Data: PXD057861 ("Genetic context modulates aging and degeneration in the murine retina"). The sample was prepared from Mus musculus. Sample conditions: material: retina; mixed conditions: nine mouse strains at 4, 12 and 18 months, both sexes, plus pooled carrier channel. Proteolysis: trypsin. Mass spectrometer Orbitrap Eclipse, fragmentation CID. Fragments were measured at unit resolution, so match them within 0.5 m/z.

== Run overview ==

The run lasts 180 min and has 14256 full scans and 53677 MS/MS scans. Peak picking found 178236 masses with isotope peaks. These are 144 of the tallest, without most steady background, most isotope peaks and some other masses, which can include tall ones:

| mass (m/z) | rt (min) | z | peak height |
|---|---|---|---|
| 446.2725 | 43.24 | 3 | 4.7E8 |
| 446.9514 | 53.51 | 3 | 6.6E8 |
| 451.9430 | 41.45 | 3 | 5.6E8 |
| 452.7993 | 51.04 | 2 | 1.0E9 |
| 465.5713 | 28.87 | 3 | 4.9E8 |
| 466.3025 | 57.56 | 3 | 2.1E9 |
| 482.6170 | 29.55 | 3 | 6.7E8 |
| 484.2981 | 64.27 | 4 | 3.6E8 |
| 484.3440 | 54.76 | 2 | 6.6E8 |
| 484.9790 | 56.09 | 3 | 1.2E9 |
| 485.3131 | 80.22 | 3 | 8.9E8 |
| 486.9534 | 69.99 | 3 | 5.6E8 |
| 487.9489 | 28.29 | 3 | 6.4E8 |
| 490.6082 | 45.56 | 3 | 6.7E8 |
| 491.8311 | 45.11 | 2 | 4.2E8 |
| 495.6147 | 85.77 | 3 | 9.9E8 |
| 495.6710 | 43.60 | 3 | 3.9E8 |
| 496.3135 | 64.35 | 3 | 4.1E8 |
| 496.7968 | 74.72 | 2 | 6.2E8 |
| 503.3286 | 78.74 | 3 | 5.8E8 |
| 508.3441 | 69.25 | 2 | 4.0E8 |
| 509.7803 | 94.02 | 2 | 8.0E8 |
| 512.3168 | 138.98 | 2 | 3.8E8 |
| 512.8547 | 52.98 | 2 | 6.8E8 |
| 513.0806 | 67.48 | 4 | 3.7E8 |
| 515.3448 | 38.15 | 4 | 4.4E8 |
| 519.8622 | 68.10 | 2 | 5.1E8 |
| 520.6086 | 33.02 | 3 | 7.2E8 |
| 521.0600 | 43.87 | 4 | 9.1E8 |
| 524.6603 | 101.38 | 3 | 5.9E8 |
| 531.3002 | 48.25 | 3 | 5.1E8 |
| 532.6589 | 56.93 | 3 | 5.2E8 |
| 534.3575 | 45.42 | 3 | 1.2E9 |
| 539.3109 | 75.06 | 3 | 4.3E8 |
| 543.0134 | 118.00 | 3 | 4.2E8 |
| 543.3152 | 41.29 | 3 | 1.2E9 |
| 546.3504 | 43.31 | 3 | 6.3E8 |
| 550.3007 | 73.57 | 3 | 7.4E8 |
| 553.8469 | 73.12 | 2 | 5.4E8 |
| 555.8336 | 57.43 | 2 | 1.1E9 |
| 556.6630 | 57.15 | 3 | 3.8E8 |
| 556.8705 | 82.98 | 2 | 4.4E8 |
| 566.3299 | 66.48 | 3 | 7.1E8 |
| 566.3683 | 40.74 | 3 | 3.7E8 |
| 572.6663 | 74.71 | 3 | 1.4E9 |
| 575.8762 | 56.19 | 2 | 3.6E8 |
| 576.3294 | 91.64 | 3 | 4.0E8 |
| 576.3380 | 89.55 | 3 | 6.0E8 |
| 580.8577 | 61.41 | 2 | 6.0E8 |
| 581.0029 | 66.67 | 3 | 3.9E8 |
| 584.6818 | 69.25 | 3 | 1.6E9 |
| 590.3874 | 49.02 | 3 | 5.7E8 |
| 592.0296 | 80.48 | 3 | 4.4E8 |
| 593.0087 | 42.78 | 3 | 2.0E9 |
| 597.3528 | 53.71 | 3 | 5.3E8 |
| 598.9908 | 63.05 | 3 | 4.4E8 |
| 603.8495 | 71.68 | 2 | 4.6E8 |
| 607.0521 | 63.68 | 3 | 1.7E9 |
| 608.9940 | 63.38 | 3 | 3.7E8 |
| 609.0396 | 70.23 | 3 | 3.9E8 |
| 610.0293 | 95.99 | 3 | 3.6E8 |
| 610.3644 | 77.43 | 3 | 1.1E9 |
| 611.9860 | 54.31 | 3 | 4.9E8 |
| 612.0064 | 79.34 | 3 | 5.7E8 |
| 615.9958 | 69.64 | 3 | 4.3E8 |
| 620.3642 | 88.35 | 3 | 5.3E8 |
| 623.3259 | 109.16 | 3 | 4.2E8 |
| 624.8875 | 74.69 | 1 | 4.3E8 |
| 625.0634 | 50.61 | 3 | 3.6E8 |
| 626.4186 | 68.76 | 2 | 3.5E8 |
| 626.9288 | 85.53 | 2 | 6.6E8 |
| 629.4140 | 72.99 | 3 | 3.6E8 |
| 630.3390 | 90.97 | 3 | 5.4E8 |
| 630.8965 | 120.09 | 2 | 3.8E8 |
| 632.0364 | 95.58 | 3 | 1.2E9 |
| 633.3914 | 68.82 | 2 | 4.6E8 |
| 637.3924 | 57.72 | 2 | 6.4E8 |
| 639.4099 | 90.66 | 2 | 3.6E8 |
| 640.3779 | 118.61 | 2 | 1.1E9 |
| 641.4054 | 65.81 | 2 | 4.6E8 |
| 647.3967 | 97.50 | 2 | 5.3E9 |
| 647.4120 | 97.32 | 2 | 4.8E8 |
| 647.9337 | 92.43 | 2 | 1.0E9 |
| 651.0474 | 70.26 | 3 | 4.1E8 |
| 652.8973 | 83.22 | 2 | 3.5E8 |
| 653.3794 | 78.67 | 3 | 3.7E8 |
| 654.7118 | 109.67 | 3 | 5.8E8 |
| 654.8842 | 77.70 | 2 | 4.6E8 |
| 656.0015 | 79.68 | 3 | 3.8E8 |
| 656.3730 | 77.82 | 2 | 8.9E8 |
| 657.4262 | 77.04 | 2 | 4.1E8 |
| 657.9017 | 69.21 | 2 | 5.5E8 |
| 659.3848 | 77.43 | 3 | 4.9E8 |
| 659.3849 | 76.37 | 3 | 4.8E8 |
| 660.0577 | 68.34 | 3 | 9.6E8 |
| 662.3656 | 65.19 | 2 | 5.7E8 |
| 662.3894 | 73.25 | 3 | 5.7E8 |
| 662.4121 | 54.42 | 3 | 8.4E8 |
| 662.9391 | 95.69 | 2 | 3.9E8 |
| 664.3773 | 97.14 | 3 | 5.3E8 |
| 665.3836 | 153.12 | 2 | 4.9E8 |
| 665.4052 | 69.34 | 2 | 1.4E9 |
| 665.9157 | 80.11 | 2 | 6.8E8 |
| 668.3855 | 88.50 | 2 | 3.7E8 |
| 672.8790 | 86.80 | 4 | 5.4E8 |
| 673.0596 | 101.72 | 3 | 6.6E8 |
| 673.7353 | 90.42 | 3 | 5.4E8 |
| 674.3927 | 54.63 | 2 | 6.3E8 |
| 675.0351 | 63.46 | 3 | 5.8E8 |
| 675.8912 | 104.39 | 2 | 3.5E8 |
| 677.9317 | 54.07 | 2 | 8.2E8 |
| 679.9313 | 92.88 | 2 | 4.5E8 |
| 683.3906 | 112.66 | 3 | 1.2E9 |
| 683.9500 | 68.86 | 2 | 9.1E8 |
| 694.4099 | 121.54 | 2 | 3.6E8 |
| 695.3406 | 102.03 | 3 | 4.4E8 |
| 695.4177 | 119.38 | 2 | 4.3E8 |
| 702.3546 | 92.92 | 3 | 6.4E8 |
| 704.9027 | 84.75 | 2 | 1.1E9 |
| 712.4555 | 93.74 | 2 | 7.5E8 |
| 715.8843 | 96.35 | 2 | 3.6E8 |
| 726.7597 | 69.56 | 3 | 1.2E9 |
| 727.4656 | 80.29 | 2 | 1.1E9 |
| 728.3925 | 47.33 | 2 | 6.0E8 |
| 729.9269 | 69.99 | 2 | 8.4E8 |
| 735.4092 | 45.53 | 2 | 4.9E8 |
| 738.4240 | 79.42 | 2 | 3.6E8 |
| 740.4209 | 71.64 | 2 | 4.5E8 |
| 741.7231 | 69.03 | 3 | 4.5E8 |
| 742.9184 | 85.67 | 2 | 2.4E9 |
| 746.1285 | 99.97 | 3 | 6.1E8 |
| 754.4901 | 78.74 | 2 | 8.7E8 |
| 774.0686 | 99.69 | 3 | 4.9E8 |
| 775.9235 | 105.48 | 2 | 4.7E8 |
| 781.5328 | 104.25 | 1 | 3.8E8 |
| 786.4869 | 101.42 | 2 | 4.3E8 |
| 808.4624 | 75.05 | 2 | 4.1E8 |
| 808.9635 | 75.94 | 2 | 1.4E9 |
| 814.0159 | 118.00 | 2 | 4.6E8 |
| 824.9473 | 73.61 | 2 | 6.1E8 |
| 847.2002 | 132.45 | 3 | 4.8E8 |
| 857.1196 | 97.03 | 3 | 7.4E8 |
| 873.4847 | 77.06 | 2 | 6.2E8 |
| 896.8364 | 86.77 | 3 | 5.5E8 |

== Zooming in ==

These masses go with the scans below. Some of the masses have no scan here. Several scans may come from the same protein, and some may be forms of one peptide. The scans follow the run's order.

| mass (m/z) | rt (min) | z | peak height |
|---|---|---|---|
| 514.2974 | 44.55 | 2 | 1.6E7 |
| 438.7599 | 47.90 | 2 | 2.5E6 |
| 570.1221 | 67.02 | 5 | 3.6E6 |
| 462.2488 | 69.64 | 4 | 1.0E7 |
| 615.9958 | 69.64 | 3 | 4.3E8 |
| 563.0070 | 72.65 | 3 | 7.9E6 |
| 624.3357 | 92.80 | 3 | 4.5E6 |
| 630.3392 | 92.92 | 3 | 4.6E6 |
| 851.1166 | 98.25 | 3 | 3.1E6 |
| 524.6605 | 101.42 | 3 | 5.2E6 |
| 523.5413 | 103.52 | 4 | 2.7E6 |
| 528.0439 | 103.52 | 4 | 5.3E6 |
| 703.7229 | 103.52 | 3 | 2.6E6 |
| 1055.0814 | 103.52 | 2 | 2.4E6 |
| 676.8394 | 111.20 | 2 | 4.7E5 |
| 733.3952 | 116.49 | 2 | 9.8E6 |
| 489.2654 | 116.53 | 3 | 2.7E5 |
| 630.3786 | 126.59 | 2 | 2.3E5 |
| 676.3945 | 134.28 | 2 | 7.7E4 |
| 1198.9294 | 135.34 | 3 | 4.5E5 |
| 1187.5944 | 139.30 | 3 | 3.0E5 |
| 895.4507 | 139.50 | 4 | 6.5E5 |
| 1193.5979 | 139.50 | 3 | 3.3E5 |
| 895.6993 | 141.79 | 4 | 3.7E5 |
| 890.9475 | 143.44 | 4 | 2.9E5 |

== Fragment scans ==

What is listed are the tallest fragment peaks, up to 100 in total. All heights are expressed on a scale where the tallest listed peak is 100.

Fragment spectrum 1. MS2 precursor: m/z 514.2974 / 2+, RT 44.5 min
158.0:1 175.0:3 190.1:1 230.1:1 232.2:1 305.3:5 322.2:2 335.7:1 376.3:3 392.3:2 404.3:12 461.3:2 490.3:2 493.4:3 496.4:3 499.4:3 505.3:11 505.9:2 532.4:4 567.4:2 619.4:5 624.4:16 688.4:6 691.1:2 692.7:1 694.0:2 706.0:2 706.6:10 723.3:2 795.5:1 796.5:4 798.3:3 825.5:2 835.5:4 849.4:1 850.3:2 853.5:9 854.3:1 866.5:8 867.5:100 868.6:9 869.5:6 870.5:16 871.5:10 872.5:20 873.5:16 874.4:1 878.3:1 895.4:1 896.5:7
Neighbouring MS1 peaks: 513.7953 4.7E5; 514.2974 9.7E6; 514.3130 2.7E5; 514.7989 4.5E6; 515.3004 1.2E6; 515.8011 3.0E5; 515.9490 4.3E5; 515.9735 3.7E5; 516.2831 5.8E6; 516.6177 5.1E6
Annotated peaks:
- 175.0: y1 +R
- 496.4: y4 +SSF
- 624.4: y6 +GA
- 404.3: b1 +[TMTpro]-V
- 461.3: b2 +G
- 532.4: b3 +A
- 619.4: b4 +S
- 706.6: b5 +S
- 853.5: b6 +F
- 305.3: y2-NH3
- 688.4: b5-H2O
- 835.5: b6-H2O
- 376.3: a1
- 505.3: precursor-H2O 2+
- 854.3: b6 isotope
Match: [TMTpro]-VGASSFR
Confidence in the match: 99%

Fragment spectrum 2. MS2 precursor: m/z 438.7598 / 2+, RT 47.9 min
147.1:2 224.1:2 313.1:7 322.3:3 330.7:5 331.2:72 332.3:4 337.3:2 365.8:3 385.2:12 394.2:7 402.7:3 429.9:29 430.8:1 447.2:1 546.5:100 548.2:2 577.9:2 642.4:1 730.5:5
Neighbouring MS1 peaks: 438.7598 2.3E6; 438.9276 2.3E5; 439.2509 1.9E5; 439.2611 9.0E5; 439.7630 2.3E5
Annotated peaks:
- 147.1: y2 +GA
- 331.2: y4 +PS
- 546.5: b3 +[TMTpro]-AAV
- 730.5: b5 +PS
- 313.1: y4-H2O
- 429.9: precursor-H2O 2+
Match: [TMTpro]-AAVPSGA
Confidence in the match: 98%

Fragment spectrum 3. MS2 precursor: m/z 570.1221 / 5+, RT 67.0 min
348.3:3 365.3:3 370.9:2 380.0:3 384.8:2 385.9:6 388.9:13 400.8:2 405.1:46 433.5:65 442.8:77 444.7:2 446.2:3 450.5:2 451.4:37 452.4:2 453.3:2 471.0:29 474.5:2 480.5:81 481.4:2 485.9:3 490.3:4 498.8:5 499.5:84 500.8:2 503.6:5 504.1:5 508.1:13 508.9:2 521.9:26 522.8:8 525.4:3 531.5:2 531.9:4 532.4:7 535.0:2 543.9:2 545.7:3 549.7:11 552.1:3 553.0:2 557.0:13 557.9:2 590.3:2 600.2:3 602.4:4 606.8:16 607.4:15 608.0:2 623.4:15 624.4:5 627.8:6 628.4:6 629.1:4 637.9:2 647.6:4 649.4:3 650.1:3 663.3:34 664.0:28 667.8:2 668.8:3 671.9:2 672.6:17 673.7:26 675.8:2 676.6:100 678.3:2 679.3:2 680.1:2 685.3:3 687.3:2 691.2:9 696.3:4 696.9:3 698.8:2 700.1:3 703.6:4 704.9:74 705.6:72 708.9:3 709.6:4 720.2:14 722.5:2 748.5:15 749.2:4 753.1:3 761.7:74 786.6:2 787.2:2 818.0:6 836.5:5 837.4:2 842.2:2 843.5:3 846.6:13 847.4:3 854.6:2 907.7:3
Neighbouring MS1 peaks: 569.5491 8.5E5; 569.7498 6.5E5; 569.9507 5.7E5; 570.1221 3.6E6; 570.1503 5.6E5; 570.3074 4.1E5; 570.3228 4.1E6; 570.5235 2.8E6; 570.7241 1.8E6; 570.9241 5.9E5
Annotated peaks:
- 451.4: y1 +K[TMTpro]
- 623.4: y3 +GD
- 907.7: y6 +ANV
- 676.6: y10 2+
- 704.9: y11 2+ +G
- 761.7: y12 2+ +L
- 508.1: y12 3+
- 846.6: y14 2+ +GI
- 691.2: y17 3+ +EHL
- 532.4: b2 +[TMTpro]-RA
- 388.9: b4 2+ +ED
- 521.9: b6 2+ +EH
- 606.8: b8 2+ +LG
- 663.3: b9 2+ +I
- 720.2: b10 2+ +L
- 480.5: b10 3+
- 748.5: b11 2+ +G
- 499.5: b11 3+
- 433.5: a1 or y1-H2O
- 452.4: y1 isotope
- 624.4: y3 isotope
Match: [TMTpro]-RAEDEHLGILGPPIHANVGDK[TMTpro]
Confidence in the match: 99%

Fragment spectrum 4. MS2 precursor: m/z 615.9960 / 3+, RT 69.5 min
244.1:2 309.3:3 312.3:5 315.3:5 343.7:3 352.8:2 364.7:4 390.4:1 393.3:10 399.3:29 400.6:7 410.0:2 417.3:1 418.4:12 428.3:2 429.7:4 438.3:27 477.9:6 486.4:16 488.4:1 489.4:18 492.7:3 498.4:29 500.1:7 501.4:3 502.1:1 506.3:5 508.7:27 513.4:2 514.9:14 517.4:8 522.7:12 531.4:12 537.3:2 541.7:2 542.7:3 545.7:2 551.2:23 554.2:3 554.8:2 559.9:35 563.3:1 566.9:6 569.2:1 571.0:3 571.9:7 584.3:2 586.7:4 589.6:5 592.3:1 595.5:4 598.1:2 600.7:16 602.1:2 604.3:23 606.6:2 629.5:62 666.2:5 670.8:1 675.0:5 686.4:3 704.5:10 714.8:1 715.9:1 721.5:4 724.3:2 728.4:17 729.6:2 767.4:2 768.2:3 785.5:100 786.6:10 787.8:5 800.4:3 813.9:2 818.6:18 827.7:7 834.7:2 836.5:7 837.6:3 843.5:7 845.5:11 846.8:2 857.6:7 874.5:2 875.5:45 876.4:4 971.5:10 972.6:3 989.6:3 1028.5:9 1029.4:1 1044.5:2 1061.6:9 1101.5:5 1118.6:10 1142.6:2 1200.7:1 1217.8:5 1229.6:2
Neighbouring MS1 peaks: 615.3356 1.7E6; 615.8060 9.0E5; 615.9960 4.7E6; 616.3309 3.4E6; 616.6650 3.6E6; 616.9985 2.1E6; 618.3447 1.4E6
Annotated peaks:
- 312.3: y2 +HR
- 399.3: y3 +S
- 498.4: y4 +V
- 629.5: y5 +M
- 315.3: y5 2+
- 728.4: y6 +V
- 785.5: y7 +G
- 393.3: y7 2+
- 971.5: y8 +W
- 486.4: y8 2+
- 1028.5: y9 +G
- 514.9: y9 2+
- 1142.6: y10 +N
- 571.9: y10 2+
- 418.4: b1 +[TMTpro]-L
- 489.4: b2 +A
- 704.5: b4 +QS
- 818.6: b5 +N
- 875.5: b6 +G
- 438.3: b6 2+
- 1061.6: b7 +W
- 531.4: b7 2+
- 1118.6: b8 +G
- 559.9: b8 2+
- 1217.8: b9 +V
- 675.0: b10 2+ +M
- 836.5: b13 2+ +VSH
- 686.4: b4-H2O
- 800.4: b5-H2O
- 857.6: b6-H2O
- 589.6: a3
- 729.6: y6 isotope
- 786.6: y7 isotope
- 876.4: b6 isotope
- 972.6: y8 isotope
- 1029.4: y9 isotope
Match: [TMTpro]-LAQSNGWGVMVSHR
Confidence in the match: 99%

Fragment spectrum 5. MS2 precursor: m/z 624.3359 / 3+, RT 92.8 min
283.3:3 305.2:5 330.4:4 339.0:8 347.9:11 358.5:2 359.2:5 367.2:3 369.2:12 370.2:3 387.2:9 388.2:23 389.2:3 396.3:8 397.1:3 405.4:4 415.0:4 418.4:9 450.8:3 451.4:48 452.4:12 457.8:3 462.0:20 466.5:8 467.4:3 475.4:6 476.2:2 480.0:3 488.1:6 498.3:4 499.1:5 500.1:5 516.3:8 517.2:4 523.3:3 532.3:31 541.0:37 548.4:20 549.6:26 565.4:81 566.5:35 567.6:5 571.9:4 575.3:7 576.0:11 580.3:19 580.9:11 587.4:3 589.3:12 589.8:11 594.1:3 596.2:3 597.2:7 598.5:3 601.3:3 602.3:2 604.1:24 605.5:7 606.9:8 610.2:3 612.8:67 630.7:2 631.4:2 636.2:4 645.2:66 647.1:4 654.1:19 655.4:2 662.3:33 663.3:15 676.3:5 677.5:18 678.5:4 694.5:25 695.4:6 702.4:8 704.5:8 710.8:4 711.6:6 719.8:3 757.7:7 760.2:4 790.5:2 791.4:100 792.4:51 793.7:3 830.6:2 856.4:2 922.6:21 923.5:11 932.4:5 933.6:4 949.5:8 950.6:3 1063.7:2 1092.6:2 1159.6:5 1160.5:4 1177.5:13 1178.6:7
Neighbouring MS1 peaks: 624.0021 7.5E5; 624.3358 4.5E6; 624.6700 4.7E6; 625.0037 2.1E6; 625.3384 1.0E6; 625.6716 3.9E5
Annotated peaks:
- 451.4: y1 +K[TMTpro]
- 565.4: y2 +N
- 694.5: y3 +E
- 347.9: y3 2+
- 949.5: y6 +DGT[Dehydrated]
- 475.4: y6 2+
- 541.0: y7 2+ +M
- 418.4: b1 +[TMTpro]-L
- 549.6: b2 +M
- 791.4: b4 +IE
- 922.6: b5 +M
- 462.0: b5 2+
- 1177.5: b8 +DGT[Dehydrated]
- 589.3: b8 2+
- 654.1: b9 2+ +E
- 677.5: y3-NH3
- 580.3: b8-H2O 2+
- 645.2: b9-H2O 2+
- 452.4: y1 isotope
- 566.5: y2 isotope
- 678.5: y3-NH3 isotope
- 695.4: y3 isotope
- 792.4: b4 isotope
- 923.5: b5 isotope
- 950.6: y6 isotope
- 1178.6: b8 isotope
Match: [TMTpro]-LMIEMDGT[Dehydrated]ENK[TMTpro]
Confidence in the match: 70%
Runners-up: [TMTpro]-LMIEMD[Dehydrated]GTENK[TMTpro] 20%

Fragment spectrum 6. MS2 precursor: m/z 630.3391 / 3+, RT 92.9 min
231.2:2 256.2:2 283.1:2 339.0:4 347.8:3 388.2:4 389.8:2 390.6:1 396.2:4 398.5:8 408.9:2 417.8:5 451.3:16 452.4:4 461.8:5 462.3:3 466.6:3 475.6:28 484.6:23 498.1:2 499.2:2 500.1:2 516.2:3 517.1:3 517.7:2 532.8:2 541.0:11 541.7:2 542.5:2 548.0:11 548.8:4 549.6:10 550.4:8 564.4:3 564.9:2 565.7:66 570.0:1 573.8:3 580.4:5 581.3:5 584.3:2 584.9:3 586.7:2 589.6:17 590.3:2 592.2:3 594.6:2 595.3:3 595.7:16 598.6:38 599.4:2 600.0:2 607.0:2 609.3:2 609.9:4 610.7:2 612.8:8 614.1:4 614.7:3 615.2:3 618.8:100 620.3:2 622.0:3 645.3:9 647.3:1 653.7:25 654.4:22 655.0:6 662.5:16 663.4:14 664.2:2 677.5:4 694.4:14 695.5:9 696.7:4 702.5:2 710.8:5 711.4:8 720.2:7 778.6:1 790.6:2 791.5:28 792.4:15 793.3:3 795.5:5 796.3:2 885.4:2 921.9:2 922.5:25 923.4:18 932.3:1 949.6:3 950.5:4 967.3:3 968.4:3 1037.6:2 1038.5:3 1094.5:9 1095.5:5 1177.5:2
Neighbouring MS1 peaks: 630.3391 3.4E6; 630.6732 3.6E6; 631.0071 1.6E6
Annotated peaks:
- 451.3: y1 +K[TMTpro]
- 694.4: y3 +EN
- 795.5: y4 +T
- 484.6: y6 2+ +DG
- 549.6: y7 2+ +M
- 662.5: b3 +[TMTpro]-LMI
- 791.5: b4 +E
- 922.5: b5 +M
- 461.8: b5 2+
- 1094.5: b7 +DG
- 548.0: b7 2+
- 598.6: b8 2+ +T
- 950.5: y6-NH3
- 541.0: y7-H2O 2+
- 452.4: y1 isotope
- 792.4: b4 isotope
- 796.3: y4 isotope
- 923.4: b5 isotope
- 1095.5: b7 isotope
Match: [TMTpro]-LMIEMDGTENK[TMTpro]
Confidence in the match: 99%

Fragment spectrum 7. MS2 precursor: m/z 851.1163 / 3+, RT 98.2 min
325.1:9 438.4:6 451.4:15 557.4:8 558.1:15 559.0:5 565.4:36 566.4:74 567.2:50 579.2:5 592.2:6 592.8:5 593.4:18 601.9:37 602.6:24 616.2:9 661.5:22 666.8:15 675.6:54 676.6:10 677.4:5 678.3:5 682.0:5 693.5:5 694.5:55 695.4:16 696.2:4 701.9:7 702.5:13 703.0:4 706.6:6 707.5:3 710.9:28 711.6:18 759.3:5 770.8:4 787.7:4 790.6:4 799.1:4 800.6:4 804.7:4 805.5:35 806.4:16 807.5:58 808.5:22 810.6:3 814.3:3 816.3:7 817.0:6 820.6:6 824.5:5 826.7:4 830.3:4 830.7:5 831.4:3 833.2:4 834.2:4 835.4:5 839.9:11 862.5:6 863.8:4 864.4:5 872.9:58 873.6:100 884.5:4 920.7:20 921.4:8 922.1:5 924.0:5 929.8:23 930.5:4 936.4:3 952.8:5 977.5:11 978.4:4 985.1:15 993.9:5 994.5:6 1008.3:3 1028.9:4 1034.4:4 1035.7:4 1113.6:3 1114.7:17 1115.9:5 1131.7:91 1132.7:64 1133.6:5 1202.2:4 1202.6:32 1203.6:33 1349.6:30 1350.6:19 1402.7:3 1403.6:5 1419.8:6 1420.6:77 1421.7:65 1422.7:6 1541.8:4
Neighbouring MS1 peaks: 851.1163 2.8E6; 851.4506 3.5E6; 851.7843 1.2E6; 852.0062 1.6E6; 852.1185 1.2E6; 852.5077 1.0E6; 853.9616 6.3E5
Annotated peaks:
- 451.4: y1 +K[TMTpro]
- 565.4: y2 +N
- 694.5: y3 +E
- 807.5: y4 +L
- 1131.7: y7 +PNI
- 566.4: y7 2+
- 592.2: b3 +[TMTpro]-DAT
- 706.6: b4 +N
- 805.5: b5 +V
- 862.5: b6 +G
- 977.5: b7 +D
- 601.9: b10 2+ +E[Dehydrated]GG
- 1349.6: b11 +F
- 1420.6: b12 +A
- 710.9: b12 2+
- 759.3: b13 2+ +P
- 872.9: b15 2+ +NI
- 929.8: b16 2+ +L
- 1114.7: y7-NH3
- 1402.7: b12-H2O
- 985.1: b17-H2O 2+
- 675.6: y9 2+ or b11 2+
- 920.7: y5 or b16-H2O 2+
- 1202.6: y8 or b10
- 695.4: y3 isotope
- 707.5: b4 isotope
- 806.4: b5 isotope
- 808.5: y4 isotope
- 978.4: b7 isotope
- 1115.9: y7-NH3 isotope
- 1132.7: y7 isotope
- 1350.6: b11 isotope
- 1421.7: b12 isotope
Match: [TMTpro]-DATNVGDE[Dehydrated]GGFAPNILENK[TMTpro]
Confidence in the match: 55%
Runners-up: [TMTpro]-DATNVGD[Dehydrated]EGGFAPNILENK[TMTpro] 10%

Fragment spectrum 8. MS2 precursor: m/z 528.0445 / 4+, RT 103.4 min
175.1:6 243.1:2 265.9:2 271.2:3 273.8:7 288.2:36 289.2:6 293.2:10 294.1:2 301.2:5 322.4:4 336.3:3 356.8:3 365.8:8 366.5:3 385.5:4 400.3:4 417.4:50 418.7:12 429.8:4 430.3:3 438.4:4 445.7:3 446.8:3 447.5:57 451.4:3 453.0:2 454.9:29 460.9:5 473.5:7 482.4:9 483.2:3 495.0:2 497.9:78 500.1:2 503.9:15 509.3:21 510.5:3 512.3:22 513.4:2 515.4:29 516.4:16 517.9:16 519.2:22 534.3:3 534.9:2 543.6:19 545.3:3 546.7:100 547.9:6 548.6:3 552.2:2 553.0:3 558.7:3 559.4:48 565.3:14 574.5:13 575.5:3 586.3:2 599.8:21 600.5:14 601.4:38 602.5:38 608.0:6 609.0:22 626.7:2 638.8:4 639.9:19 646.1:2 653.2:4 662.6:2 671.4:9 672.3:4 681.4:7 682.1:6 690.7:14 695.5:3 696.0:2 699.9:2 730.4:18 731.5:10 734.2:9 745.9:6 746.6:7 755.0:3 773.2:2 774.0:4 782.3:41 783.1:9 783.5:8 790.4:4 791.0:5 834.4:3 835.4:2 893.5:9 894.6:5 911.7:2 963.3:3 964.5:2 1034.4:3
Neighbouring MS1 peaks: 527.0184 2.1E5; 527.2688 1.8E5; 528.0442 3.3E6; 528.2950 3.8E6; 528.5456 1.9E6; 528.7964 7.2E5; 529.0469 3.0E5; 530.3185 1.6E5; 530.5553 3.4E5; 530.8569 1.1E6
Annotated peaks:
- 175.1: y1 +R
- 288.2: y2 +L
- 417.4: y3 +E
- 601.4: y5 +AL
- 893.5: y7 +YE
- 503.9: y8 2+ +I
- 734.2: y14 2+
- 782.3: y15 2+ +P
- 609.0: b11 2+
- 512.3: y4-H2O
- 543.6: b10-H2O 2+
- 599.8: b11-H2O 2+
- 447.5: y7 2+ or b2
- 690.7: y13 2+ or b12 2+
- 730.4: y6 or b5
- 894.6: y7 isotope
Match: [TMTpro]-AAVPSGASTGIYEALELR
Confidence in the match: 99%

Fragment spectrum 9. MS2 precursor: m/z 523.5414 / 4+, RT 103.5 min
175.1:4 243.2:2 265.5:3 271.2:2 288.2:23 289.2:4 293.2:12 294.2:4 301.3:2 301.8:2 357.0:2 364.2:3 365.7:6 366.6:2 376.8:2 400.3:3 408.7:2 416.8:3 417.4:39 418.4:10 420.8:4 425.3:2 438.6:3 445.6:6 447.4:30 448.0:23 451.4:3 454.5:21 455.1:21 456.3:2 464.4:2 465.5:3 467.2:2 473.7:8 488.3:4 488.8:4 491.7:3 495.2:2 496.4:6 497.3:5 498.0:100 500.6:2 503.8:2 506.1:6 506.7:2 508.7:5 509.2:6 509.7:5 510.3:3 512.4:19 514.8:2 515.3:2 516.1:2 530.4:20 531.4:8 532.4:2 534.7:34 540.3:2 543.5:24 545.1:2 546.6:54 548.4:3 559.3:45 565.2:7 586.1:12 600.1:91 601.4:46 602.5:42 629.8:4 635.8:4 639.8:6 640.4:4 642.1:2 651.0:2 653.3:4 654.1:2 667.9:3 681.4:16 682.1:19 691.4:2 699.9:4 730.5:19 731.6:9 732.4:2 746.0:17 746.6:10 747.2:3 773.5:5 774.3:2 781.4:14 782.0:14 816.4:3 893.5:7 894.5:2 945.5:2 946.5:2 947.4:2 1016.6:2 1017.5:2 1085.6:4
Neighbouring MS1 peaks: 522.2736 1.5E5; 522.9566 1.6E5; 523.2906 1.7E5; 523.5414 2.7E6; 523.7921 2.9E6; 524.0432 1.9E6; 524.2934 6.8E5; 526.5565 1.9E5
Against scan 8, this peptide measures about 18.01 Da lighter. Recurring here: that scan's y1, y2, y3 and y5. Shifted by that mass, divided by the ion's charge: scan 8's b11 2+ to 600.1, y15 2+ to 773.5.
Annotated peaks:
- 175.1: y1 +R
- 288.2: y2 +L
- 417.4: y3 +E
- 530.4: y4 +L
- 601.4: y5 +A
- 730.5: y6 +E
- 773.5: y15 2+
- 447.4: b2 +[TMTpro]-AA
- 546.6: b3 +V
- 1085.6: b10
- 543.5: b10 2+
- 600.1: b11 2+ +I
- 746.0: b13 2+ +YE
- 781.4: b14 2+ +A
- 400.3: y3-NH3
- 512.4: y4-H2O
- 681.4: b12 2+ or y13-H2O 2+
- 418.4: y3 isotope
- 531.4: y4 isotope
- 731.6: y6 isotope
Match: [TMTpro]-AAVPS[Dehydrated]GASTGIYEALELR
Confidence in the match: 65%
Runners-up: [TMTpro]-AAVPSGAST[Dehydrated]GIYEALELR 15%

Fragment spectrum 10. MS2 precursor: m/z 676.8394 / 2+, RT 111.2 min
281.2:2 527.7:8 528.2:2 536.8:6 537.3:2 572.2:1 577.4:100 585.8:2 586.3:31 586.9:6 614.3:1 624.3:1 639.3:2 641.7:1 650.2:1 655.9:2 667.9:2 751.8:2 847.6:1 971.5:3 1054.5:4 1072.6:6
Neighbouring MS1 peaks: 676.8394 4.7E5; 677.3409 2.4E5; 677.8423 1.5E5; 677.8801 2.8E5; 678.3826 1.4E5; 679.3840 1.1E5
Annotated peaks:
- 281.2: y2 +VY
- 971.5: b5
- 1072.6: b6 +T
- 1054.5: b6-H2O
- 667.9: precursor-H2O 2+
Match: [TMTpro]-QFEDFTVY
Confidence in the match: 75%

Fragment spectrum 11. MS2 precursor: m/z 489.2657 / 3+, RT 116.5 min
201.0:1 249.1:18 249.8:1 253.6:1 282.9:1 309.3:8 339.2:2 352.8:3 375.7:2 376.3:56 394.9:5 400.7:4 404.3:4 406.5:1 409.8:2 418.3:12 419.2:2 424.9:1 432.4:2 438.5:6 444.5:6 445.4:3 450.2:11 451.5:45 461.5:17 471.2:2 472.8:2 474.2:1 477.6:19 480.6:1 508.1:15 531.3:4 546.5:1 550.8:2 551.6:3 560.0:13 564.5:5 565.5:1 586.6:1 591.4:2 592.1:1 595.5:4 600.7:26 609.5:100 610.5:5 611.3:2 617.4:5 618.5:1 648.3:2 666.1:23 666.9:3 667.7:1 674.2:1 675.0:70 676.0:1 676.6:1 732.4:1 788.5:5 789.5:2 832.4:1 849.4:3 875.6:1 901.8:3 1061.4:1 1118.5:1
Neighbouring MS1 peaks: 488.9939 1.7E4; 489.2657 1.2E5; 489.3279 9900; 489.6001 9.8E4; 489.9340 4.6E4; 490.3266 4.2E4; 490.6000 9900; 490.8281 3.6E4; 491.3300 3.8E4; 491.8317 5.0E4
Against scan 4, this peptide measures about 380.19 Da lighter. The peaks in common include that scan's b1, b6 2+, b7 2+, b8 2+ and b10 2+. Shifted by that mass: scan 4's y5 to 249.1 (y2 here), y8 to 591.4 (y5 here).
Annotated peaks:
- 249.1: y2 +MV
- 591.4: y5 +WGV
- 849.4: y8 +SNG
- 418.3: b1 +[TMTpro]-L
- 617.4: b3 +AQ
- 438.5: b6 2+ +SNG
- 531.3: b7 2+ +W
- 560.0: b8 2+ +G
- 609.5: b9 2+ +V
- 675.0: b10 2+ +M
- 471.2: b2-H2O
- 600.7: b9-H2O 2+
- 666.1: b10-H2O 2+
- 461.5: a2
- 419.2: b1 isotope
- 618.5: b3 isotope
Match: [TMTpro]-LAQSNGWGVMV
Confidence in the match: 90%

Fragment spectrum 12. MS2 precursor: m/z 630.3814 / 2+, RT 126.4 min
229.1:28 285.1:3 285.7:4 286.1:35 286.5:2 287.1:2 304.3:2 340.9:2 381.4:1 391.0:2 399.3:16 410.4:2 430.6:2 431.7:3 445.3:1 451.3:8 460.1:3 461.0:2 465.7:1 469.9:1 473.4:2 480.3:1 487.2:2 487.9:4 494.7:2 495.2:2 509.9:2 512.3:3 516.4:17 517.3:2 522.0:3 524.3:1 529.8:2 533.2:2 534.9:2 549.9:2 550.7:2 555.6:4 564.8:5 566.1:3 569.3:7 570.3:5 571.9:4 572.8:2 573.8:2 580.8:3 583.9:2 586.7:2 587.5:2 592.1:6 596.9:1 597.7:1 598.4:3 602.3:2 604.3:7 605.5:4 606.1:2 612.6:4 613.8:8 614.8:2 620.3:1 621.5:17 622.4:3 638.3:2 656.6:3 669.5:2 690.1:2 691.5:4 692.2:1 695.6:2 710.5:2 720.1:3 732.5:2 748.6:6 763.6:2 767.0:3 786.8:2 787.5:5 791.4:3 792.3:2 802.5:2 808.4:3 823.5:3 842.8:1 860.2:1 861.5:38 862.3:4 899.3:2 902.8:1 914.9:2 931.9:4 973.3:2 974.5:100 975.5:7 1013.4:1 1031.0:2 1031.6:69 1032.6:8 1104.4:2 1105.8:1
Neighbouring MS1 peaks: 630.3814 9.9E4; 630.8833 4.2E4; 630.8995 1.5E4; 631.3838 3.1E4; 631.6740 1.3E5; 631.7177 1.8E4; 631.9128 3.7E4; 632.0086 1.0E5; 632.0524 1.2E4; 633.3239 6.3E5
Annotated peaks:
- 229.1: y2 +PL
- 286.1: y3 +G
- 399.3: y4 +I
- 512.3: y5 +L
- 569.3: y6 +G
- 604.3: b3 +[TMTpro]-DIA
- 691.5: b4 +S
- 861.5: b6 +GL
- 974.5: b7 +I
- 1031.6: b8 +G
- 638.3: y7-H2O
- 516.4: b2-NH3
- 621.5: precursor-H2O 2+
- 517.3: b2-NH3 isotope
- 605.5: b3 isotope
- 862.3: b6 isotope
- 975.5: b7 isotope
- 1032.6: b8 isotope
Match: [TMTpro]-DIASGLIGPL
Confidence in the match: 98%

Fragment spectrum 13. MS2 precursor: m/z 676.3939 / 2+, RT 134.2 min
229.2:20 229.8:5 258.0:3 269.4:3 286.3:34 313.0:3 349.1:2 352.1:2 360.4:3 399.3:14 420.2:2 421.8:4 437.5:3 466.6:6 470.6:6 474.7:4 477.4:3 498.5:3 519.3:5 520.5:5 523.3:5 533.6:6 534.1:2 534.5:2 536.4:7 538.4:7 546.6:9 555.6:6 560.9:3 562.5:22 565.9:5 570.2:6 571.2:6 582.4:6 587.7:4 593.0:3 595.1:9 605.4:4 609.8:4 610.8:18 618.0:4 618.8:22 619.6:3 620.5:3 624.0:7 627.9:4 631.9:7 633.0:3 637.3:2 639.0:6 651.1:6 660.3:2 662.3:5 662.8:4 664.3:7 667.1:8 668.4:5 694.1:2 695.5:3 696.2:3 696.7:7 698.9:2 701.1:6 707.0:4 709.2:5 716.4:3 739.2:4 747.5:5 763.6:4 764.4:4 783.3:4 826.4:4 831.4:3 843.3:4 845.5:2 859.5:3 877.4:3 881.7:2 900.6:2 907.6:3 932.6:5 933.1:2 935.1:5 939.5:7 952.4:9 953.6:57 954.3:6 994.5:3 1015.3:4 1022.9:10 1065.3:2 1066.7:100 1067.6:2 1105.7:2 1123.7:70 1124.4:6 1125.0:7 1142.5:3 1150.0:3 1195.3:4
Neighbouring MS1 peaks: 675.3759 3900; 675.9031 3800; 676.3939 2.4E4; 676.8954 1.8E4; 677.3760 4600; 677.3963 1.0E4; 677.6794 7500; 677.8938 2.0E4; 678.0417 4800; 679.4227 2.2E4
Annotated peaks:
- 229.2: y2 +PL
- 286.3: y3 +G
- 399.3: y4 +I
- 932.6: y9
- 953.6: b6
- 1066.7: b7 +I
- 1123.7: b8 +G
- 1105.7: b8-H2O
- 668.4: a3
- 667.1: precursor-H2O 2+
- 1067.6: b7 isotope
Match: [TMTpro]-DLYSGLIGPL
Confidence in the match: 99%

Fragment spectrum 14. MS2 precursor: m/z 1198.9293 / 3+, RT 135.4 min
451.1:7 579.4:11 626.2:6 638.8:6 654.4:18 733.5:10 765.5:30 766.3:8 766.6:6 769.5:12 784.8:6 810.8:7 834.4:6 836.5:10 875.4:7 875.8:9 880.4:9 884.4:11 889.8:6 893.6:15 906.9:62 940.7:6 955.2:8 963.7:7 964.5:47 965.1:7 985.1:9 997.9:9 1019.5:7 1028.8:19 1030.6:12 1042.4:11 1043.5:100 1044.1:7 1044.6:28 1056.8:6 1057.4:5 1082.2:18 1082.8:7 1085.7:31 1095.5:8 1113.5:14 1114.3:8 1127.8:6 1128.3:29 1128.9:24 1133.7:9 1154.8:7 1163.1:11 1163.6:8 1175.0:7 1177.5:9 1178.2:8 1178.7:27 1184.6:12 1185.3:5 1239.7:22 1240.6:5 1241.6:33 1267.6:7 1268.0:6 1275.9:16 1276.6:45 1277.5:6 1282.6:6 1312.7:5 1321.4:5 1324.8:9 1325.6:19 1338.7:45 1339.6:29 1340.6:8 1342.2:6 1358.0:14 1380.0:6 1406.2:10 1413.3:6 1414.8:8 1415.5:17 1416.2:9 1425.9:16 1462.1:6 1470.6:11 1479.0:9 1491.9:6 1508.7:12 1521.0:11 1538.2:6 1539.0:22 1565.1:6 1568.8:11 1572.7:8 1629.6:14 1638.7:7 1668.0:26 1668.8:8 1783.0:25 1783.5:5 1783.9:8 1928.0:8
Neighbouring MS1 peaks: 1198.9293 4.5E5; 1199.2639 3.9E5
Annotated peaks:
- 579.4: y2 +QK[TMTpro]
- 765.5: y3 +W
- 836.5: y4 +A
- 893.6: y5 +G
- 1095.5: y6 +W[Oxidation]
- 1325.6: y8 +DD
- 1568.8: y10 +DQ
- 906.9: y12 2+ +PF
- 1928.0: y13 +D
- 964.5: y13 2+
- 1085.7: y15 2+ +IE
- 1128.9: y16 2+ +S
- 1178.7: y17 2+ +V
- 1276.6: y19 2+ +PV
- 1358.0: y20 2+ +Y
- 880.4: b5
- 1043.5: b6 +Y
- 1239.7: b8 +PV
- 1338.7: b9 +V
- 1425.9: b10 +S
- 1539.0: b11 +I
- 1668.0: b12 +E
- 834.4: b12 2+
- 1783.0: b13 +D
- 940.7: b14 2+ +P
- 1508.7: b23 2+
- 1572.7: b24 2+ +Q
- 1406.2: y21-H2O 2+
- 1521.0: b11-H2O
- 1241.6: b19-H2O 2+
- 1415.5: y21 2+ or b22 2+
- 1240.6: b8 isotope
- 1339.6: b9 isotope
- 1668.8: b12 isotope
Match: [TMTpro]-SFVQNYPVVSIEDPFDQDDW[Oxidation]GAWQK[TMTpro]
Confidence in the match: 90%

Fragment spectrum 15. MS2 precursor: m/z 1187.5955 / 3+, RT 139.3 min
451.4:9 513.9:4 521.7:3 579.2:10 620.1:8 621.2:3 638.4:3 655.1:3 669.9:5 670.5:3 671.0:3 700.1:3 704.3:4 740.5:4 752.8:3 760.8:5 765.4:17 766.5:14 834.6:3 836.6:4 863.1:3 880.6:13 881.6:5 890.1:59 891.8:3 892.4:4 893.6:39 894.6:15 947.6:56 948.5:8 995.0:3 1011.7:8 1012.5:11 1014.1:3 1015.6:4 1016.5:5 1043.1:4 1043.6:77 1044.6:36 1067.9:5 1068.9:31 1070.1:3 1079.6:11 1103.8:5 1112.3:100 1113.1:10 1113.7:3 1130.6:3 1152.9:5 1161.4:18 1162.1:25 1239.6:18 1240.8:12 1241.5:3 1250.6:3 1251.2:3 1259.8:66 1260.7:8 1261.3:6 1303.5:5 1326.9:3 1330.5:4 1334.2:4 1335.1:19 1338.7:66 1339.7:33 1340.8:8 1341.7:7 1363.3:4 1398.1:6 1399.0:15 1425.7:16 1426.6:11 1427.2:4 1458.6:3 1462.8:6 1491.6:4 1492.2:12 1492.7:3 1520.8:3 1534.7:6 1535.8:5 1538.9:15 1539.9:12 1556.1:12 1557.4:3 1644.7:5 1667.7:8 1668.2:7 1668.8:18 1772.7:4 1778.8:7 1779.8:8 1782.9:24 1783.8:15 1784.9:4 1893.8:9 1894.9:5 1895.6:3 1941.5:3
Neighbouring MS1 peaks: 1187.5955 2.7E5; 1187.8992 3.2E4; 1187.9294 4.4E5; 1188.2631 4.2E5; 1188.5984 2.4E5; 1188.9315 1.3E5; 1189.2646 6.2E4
Annotated peaks:
- 451.4: y1 +K[TMTpro]
- 765.4: y3 +WQ
- 836.6: y4 +A
- 893.6: y5 +G
- 1079.6: y6 +W
- 1534.7: y10
- 1778.8: y12 +PF
- 890.1: y12 2+
- 1893.8: y13 +D
- 947.6: y13 2+
- 1068.9: y15 2+ +IE
- 1112.3: y16 2+ +S
- 1161.4: y17 2+ +V
- 1259.8: y19 2+ +PV
- 1398.1: y21 2+ +NY
- 638.4: b3 +[TMTpro]-SFV
- 880.6: b5 +QN
- 1043.6: b6 +Y
- 1239.6: b8 +PV
- 1338.7: b9 +V
- 1425.7: b10 +S
- 1538.9: b11 +I
- 834.6: b12 2+ +E
- 1782.9: b13 +D
- 1014.1: b15 2+ +PF
- 1335.1: b20 2+
- 1363.3: b21 2+ +G
- 1399.0: b22 2+ +A
- 1556.1: b24 2+ +WQ
- 1520.8: b11-H2O
- 1015.6: a6
- 881.6: b5 isotope
- 894.6: y5 isotope
- 1044.6: b6 isotope
- 1240.8: b8 isotope
- 1339.7: b9 isotope
- 1426.6: b10 isotope
- 1535.8: y10 isotope
- 1539.9: b11 isotope
- 1779.8: y12 isotope
- 1783.8: b13 isotope
- 1894.9: y13 isotope
Match: [TMTpro]-SFVQNYPVVSIEDPFD[Dehydrated]QDDWGAWQK[TMTpro]
Confidence in the match: 30%
Runners-up: [TMTpro]-SFVQNYPVVSIEDPFDQD[Dehydrated]DWGAWQK[TMTpro] 30%; [TMTpro]-SFVQNYPVVSIEDPFDQDD[Dehydrated]WGAWQK[TMTpro] 30%

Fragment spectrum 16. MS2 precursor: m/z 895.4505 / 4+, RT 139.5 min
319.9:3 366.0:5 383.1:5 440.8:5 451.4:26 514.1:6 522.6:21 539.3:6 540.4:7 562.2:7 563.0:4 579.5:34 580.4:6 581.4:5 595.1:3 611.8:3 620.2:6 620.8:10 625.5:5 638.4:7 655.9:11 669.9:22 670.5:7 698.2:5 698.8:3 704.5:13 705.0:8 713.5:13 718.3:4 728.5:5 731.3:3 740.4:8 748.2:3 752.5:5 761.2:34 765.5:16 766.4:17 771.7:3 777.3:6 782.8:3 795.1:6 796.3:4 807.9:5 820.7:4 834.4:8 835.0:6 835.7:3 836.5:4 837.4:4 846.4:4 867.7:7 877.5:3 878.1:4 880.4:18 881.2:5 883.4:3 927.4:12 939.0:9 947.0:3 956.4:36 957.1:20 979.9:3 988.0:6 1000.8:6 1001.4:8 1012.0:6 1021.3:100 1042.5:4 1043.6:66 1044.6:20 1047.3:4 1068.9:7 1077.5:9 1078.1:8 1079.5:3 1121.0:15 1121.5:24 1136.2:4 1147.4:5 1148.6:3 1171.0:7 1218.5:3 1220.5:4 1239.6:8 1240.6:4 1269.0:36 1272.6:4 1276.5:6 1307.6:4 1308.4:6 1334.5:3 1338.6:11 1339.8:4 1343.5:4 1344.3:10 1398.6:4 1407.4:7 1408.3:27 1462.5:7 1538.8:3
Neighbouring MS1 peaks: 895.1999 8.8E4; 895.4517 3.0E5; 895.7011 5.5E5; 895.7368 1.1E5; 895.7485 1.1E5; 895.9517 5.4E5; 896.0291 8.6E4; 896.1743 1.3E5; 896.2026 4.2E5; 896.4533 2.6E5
Compared with scan 14, the neutral mass is about 15.99 Da lighter. Shared peaks include that scan's b5, b6, b8, b9, b11, y2, y3 and y4. Moved by the same mass, divided by the ion's charge: that scan's y6 to 1079.5, y13 2+ to 956.4, y15 2+ to 1077.5, y19 2+ to 1269.0.
Annotated peaks:
- 451.4: y1 +K[TMTpro]
- 579.5: y2 +Q
- 765.5: y3 +W
- 836.5: y4 +A
- 1079.5: y6 +WG
- 956.4: y13 2+
- 1021.3: y14 2+ +E
- 1077.5: y15 2+ +I
- 1121.5: y16 2+ +S
- 1269.0: y19 2+ +PVV
- 539.3: b2 +[TMTpro]-SF
- 638.4: b3 +V
- 766.4: b4 +Q
- 880.4: b5 +N
- 1043.6: b6 +Y
- 522.6: b6 2+
- 1239.6: b8 +PV
- 1338.6: b9 +V
- 669.9: b9 2+
- 713.5: b10 2+ +S
- 1538.8: b11 +I
- 580.4: y2 isotope
- 881.2: b5 isotope
- 1044.6: b6 isotope
- 1240.6: b8 isotope
- 1339.8: b9 isotope
Match: [TMTpro]-SFVQNYPVVSIEDPFDQDDWGAWQK[TMTpro]
Confidence in the match: 99%

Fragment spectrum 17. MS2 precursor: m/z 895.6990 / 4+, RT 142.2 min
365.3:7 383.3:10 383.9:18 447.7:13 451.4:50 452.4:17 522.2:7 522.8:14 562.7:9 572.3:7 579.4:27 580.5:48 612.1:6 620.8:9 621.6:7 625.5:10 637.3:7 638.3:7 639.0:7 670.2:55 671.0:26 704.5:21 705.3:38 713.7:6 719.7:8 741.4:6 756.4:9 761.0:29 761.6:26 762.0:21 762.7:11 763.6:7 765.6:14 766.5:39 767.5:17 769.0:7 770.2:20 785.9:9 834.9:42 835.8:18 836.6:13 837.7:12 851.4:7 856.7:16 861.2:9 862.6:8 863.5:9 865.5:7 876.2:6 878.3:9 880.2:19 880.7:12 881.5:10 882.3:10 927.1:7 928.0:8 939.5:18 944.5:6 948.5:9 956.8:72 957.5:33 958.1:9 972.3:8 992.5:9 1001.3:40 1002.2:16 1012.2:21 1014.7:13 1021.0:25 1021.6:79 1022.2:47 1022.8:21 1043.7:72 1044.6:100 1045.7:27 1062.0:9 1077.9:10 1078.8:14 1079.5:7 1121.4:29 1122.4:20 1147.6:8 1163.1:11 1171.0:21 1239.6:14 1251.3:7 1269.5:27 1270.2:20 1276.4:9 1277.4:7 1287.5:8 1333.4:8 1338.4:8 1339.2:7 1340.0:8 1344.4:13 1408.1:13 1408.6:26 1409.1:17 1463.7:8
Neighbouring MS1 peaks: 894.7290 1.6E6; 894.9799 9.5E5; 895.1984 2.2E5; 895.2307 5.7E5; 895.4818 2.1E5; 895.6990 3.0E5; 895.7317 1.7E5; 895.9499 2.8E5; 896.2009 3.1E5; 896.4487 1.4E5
Relative to scan 16, this peptide measures about 0.99 Da heavier. Recurring here: that scan's b4, y1, y2, y3, y13 2+, y14 2+, y15 2+ and y16 2+.
Annotated peaks:
- 451.4: y1 +K[TMTpro]
- 579.4: y2 +Q
- 765.6: y3 +W
- 719.7: y9 2+
- 956.8: y13 2+
- 1021.0: y14 2+ +E
- 1077.9: y15 2+ +I
- 1121.4: y16 2+ +S
- 1171.0: y17 2+ +V
- 766.5: b4
- 1044.6: b6 +N[Deamidated]Y
- 1340.0: b9 +PVV
- 834.9: b12 2+ +SIE
- 1014.7: b15 2+ +DPF
- 1251.3: b19 2+
- 1344.4: b20 2+ +W
- 863.5: b5-H2O
- 1408.1: y21 2+ or b22 2+
- 452.4: y1 isotope
- 767.5: b4 isotope
- 1045.7: b6 isotope
Match: [TMTpro]-SFVQN[Deamidated]YPVVSIEDPFDQDDWGAWQK[TMTpro]
Confidence in the match: 65%
Runners-up: [TMTpro]-SFVQ[Deamidated]NYPVVSIEDPFDQDDWGAWQK[TMTpro] 30%

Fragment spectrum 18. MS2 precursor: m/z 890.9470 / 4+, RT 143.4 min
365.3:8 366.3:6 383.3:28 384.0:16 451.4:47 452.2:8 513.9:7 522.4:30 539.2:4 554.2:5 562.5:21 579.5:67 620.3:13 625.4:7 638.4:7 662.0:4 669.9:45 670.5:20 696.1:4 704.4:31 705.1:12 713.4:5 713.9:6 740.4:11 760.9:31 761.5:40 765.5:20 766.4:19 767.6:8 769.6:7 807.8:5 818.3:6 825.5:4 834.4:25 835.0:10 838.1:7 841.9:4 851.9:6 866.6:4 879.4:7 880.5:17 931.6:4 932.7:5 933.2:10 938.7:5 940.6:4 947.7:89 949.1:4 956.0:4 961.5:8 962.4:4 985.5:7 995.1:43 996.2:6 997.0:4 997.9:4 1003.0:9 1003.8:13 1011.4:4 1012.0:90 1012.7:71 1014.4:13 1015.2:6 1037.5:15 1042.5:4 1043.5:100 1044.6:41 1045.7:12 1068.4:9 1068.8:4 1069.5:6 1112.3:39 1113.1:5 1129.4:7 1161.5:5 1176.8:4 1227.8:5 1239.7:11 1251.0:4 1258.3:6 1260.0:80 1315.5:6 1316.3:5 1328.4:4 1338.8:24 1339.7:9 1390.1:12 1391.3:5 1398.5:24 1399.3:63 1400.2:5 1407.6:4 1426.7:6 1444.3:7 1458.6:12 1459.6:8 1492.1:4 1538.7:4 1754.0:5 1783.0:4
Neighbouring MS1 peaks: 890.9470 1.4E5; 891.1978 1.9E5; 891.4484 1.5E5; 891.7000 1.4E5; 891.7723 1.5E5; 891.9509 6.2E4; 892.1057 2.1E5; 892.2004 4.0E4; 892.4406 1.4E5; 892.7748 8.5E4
Annotated peaks:
- 451.4: y1 +K[TMTpro]
- 579.5: y2 +Q
- 765.5: y3 +W
- 383.3: y3 2+
- 1176.8: y7
- 947.7: y13 2+
- 1012.0: y14 2+ +E
- 1068.4: y15 2+ +I
- 1112.3: y16 2+ +S
- 1260.0: y19 2+ +PVV
- 539.2: b2 +[TMTpro]-SF
- 638.4: b3 +V
- 880.5: b5 +QN
- 1043.5: b6 +Y
- 1239.7: b8 +PV
- 1338.8: b9 +V
- 669.9: b9 2+
- 834.4: b12 2+ +SIE
- 1783.0: b13 +D
- 940.6: b14 2+ +P
- 1014.4: b15 2+ +F
- 562.5: y2-NH3
- 1003.0: y14-H2O 2+
- 620.3: b3-H2O or b8 2+
- 1398.5: y21 2+ or b22 2+
- 452.2: y1 isotope
- 1044.6: b6 isotope
- 1339.7: b9 isotope
Match: [TMTpro]-SFVQNYPVVSIEDPFDQDD[Dehydrated]WGAWQK[TMTpro]
Confidence in the match: 35%
Runners-up: [TMTpro]-SFVQNYPVVSIEDPFD[Dehydrated]QDDWGAWQK[TMTpro] 25%; [TMTpro]-SFVQNYPVVSIEDPFDQD[Dehydrated]DWGAWQK[TMTpro] 25%

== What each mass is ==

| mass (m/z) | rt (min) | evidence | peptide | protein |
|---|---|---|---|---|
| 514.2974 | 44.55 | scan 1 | [TMTpro]-VGASSFR | Eno1 |
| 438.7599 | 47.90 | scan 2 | [TMTpro]-AAVPSGA | Eno1 (or a close relative) |
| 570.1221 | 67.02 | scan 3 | [TMTpro]-RAEDEHLGILGPPIHANVGDK[TMTpro] | Cp |
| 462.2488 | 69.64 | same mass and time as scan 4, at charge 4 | [TMTpro]-LAQSNGWGVMVSHR | Eno1 (or a close relative) |
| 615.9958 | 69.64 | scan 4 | [TMTpro]-LAQSNGWGVMVSHR | Eno1 (or a close relative) |
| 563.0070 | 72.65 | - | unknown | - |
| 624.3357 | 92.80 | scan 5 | [TMTpro]-LMIEMDGT[Dehydrated]ENK[TMTpro] (site uncertain) | Eno1 |
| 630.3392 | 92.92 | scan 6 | [TMTpro]-LMIEMDGTENK[TMTpro] | Eno1 |
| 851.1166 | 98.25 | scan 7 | [TMTpro]-DATNVGDE[Dehydrated]GGFAPNILENK[TMTpro] (uncertain) | Eno1, if the peptide is right |
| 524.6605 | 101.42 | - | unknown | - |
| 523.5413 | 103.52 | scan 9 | [TMTpro]-AAVPS[Dehydrated]GASTGIYEALELR (uncertain) | Eno1 (or a close relative), if the peptide is right |
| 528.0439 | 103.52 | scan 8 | [TMTpro]-AAVPSGASTGIYEALELR | Eno1 (or a close relative) |
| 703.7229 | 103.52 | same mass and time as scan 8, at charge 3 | [TMTpro]-AAVPSGASTGIYEALELR | Eno1 (or a close relative) |
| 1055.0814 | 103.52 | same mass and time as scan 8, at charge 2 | [TMTpro]-AAVPSGASTGIYEALELR | Eno1 (or a close relative) |
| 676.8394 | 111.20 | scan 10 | [TMTpro]-QFEDFTVY (uncertain) | Cp, if the peptide is right |
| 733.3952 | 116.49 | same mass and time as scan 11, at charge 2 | [TMTpro]-LAQSNGWGVMV | Eno1 (or a close relative) |
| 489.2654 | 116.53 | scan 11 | [TMTpro]-LAQSNGWGVMV | Eno1 (or a close relative) |
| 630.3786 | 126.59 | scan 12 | [TMTpro]-DIASGLIGPL | Cp (or a close relative) |
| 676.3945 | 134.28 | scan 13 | [TMTpro]-DLYSGLIGPL | Cp |
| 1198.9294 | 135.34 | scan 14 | [TMTpro]-SFVQNYPVVSIEDPFDQDDW[Oxidation]GAWQK[TMTpro] | Eno1 |
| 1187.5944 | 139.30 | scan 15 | [TMTpro]-SFVQNYPVVSIEDPFD[Dehydrated]QDDWGAWQK[TMTpro] (site uncertain) | Eno1 |
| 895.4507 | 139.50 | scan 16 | [TMTpro]-SFVQNYPVVSIEDPFDQDDWGAWQK[TMTpro] | Eno1 |
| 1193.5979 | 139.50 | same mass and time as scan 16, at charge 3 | [TMTpro]-SFVQNYPVVSIEDPFDQDDWGAWQK[TMTpro] | Eno1 |
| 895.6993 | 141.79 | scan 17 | [TMTpro]-SFVQN[Deamidated]YPVVSIEDPFDQDDWGAWQK[TMTpro] (site uncertain) | Eno1 |
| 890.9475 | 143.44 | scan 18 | [TMTpro]-SFVQNYPVVSIEDPFDQDD[Dehydrated]WGAWQK[TMTpro] (only a guess) | Eno1, if the peptide is right |

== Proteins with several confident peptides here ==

- Scans 1, 2, 4, 5, 6, 8, 11, 14, 15, 16 and 17: 7 peptides of Alpha-enolase (Eno1, P17182). These scans cover residues 33-50, 93-103, 173-179, 282-306 and 359-372 of its 434 residues. 4 of the peptides could also come from a close relative. Scans 7, 9 and 18 may belong here too.
- Scans 3, 12 and 13: 3 peptides of Ceruloplasmin (Cp, Q61147). These scans cover residues 187-196, 794-814 and 883-892 of its 1061 residues. 1 of the peptides could also come from a close relative. Scan 10 may belong here too.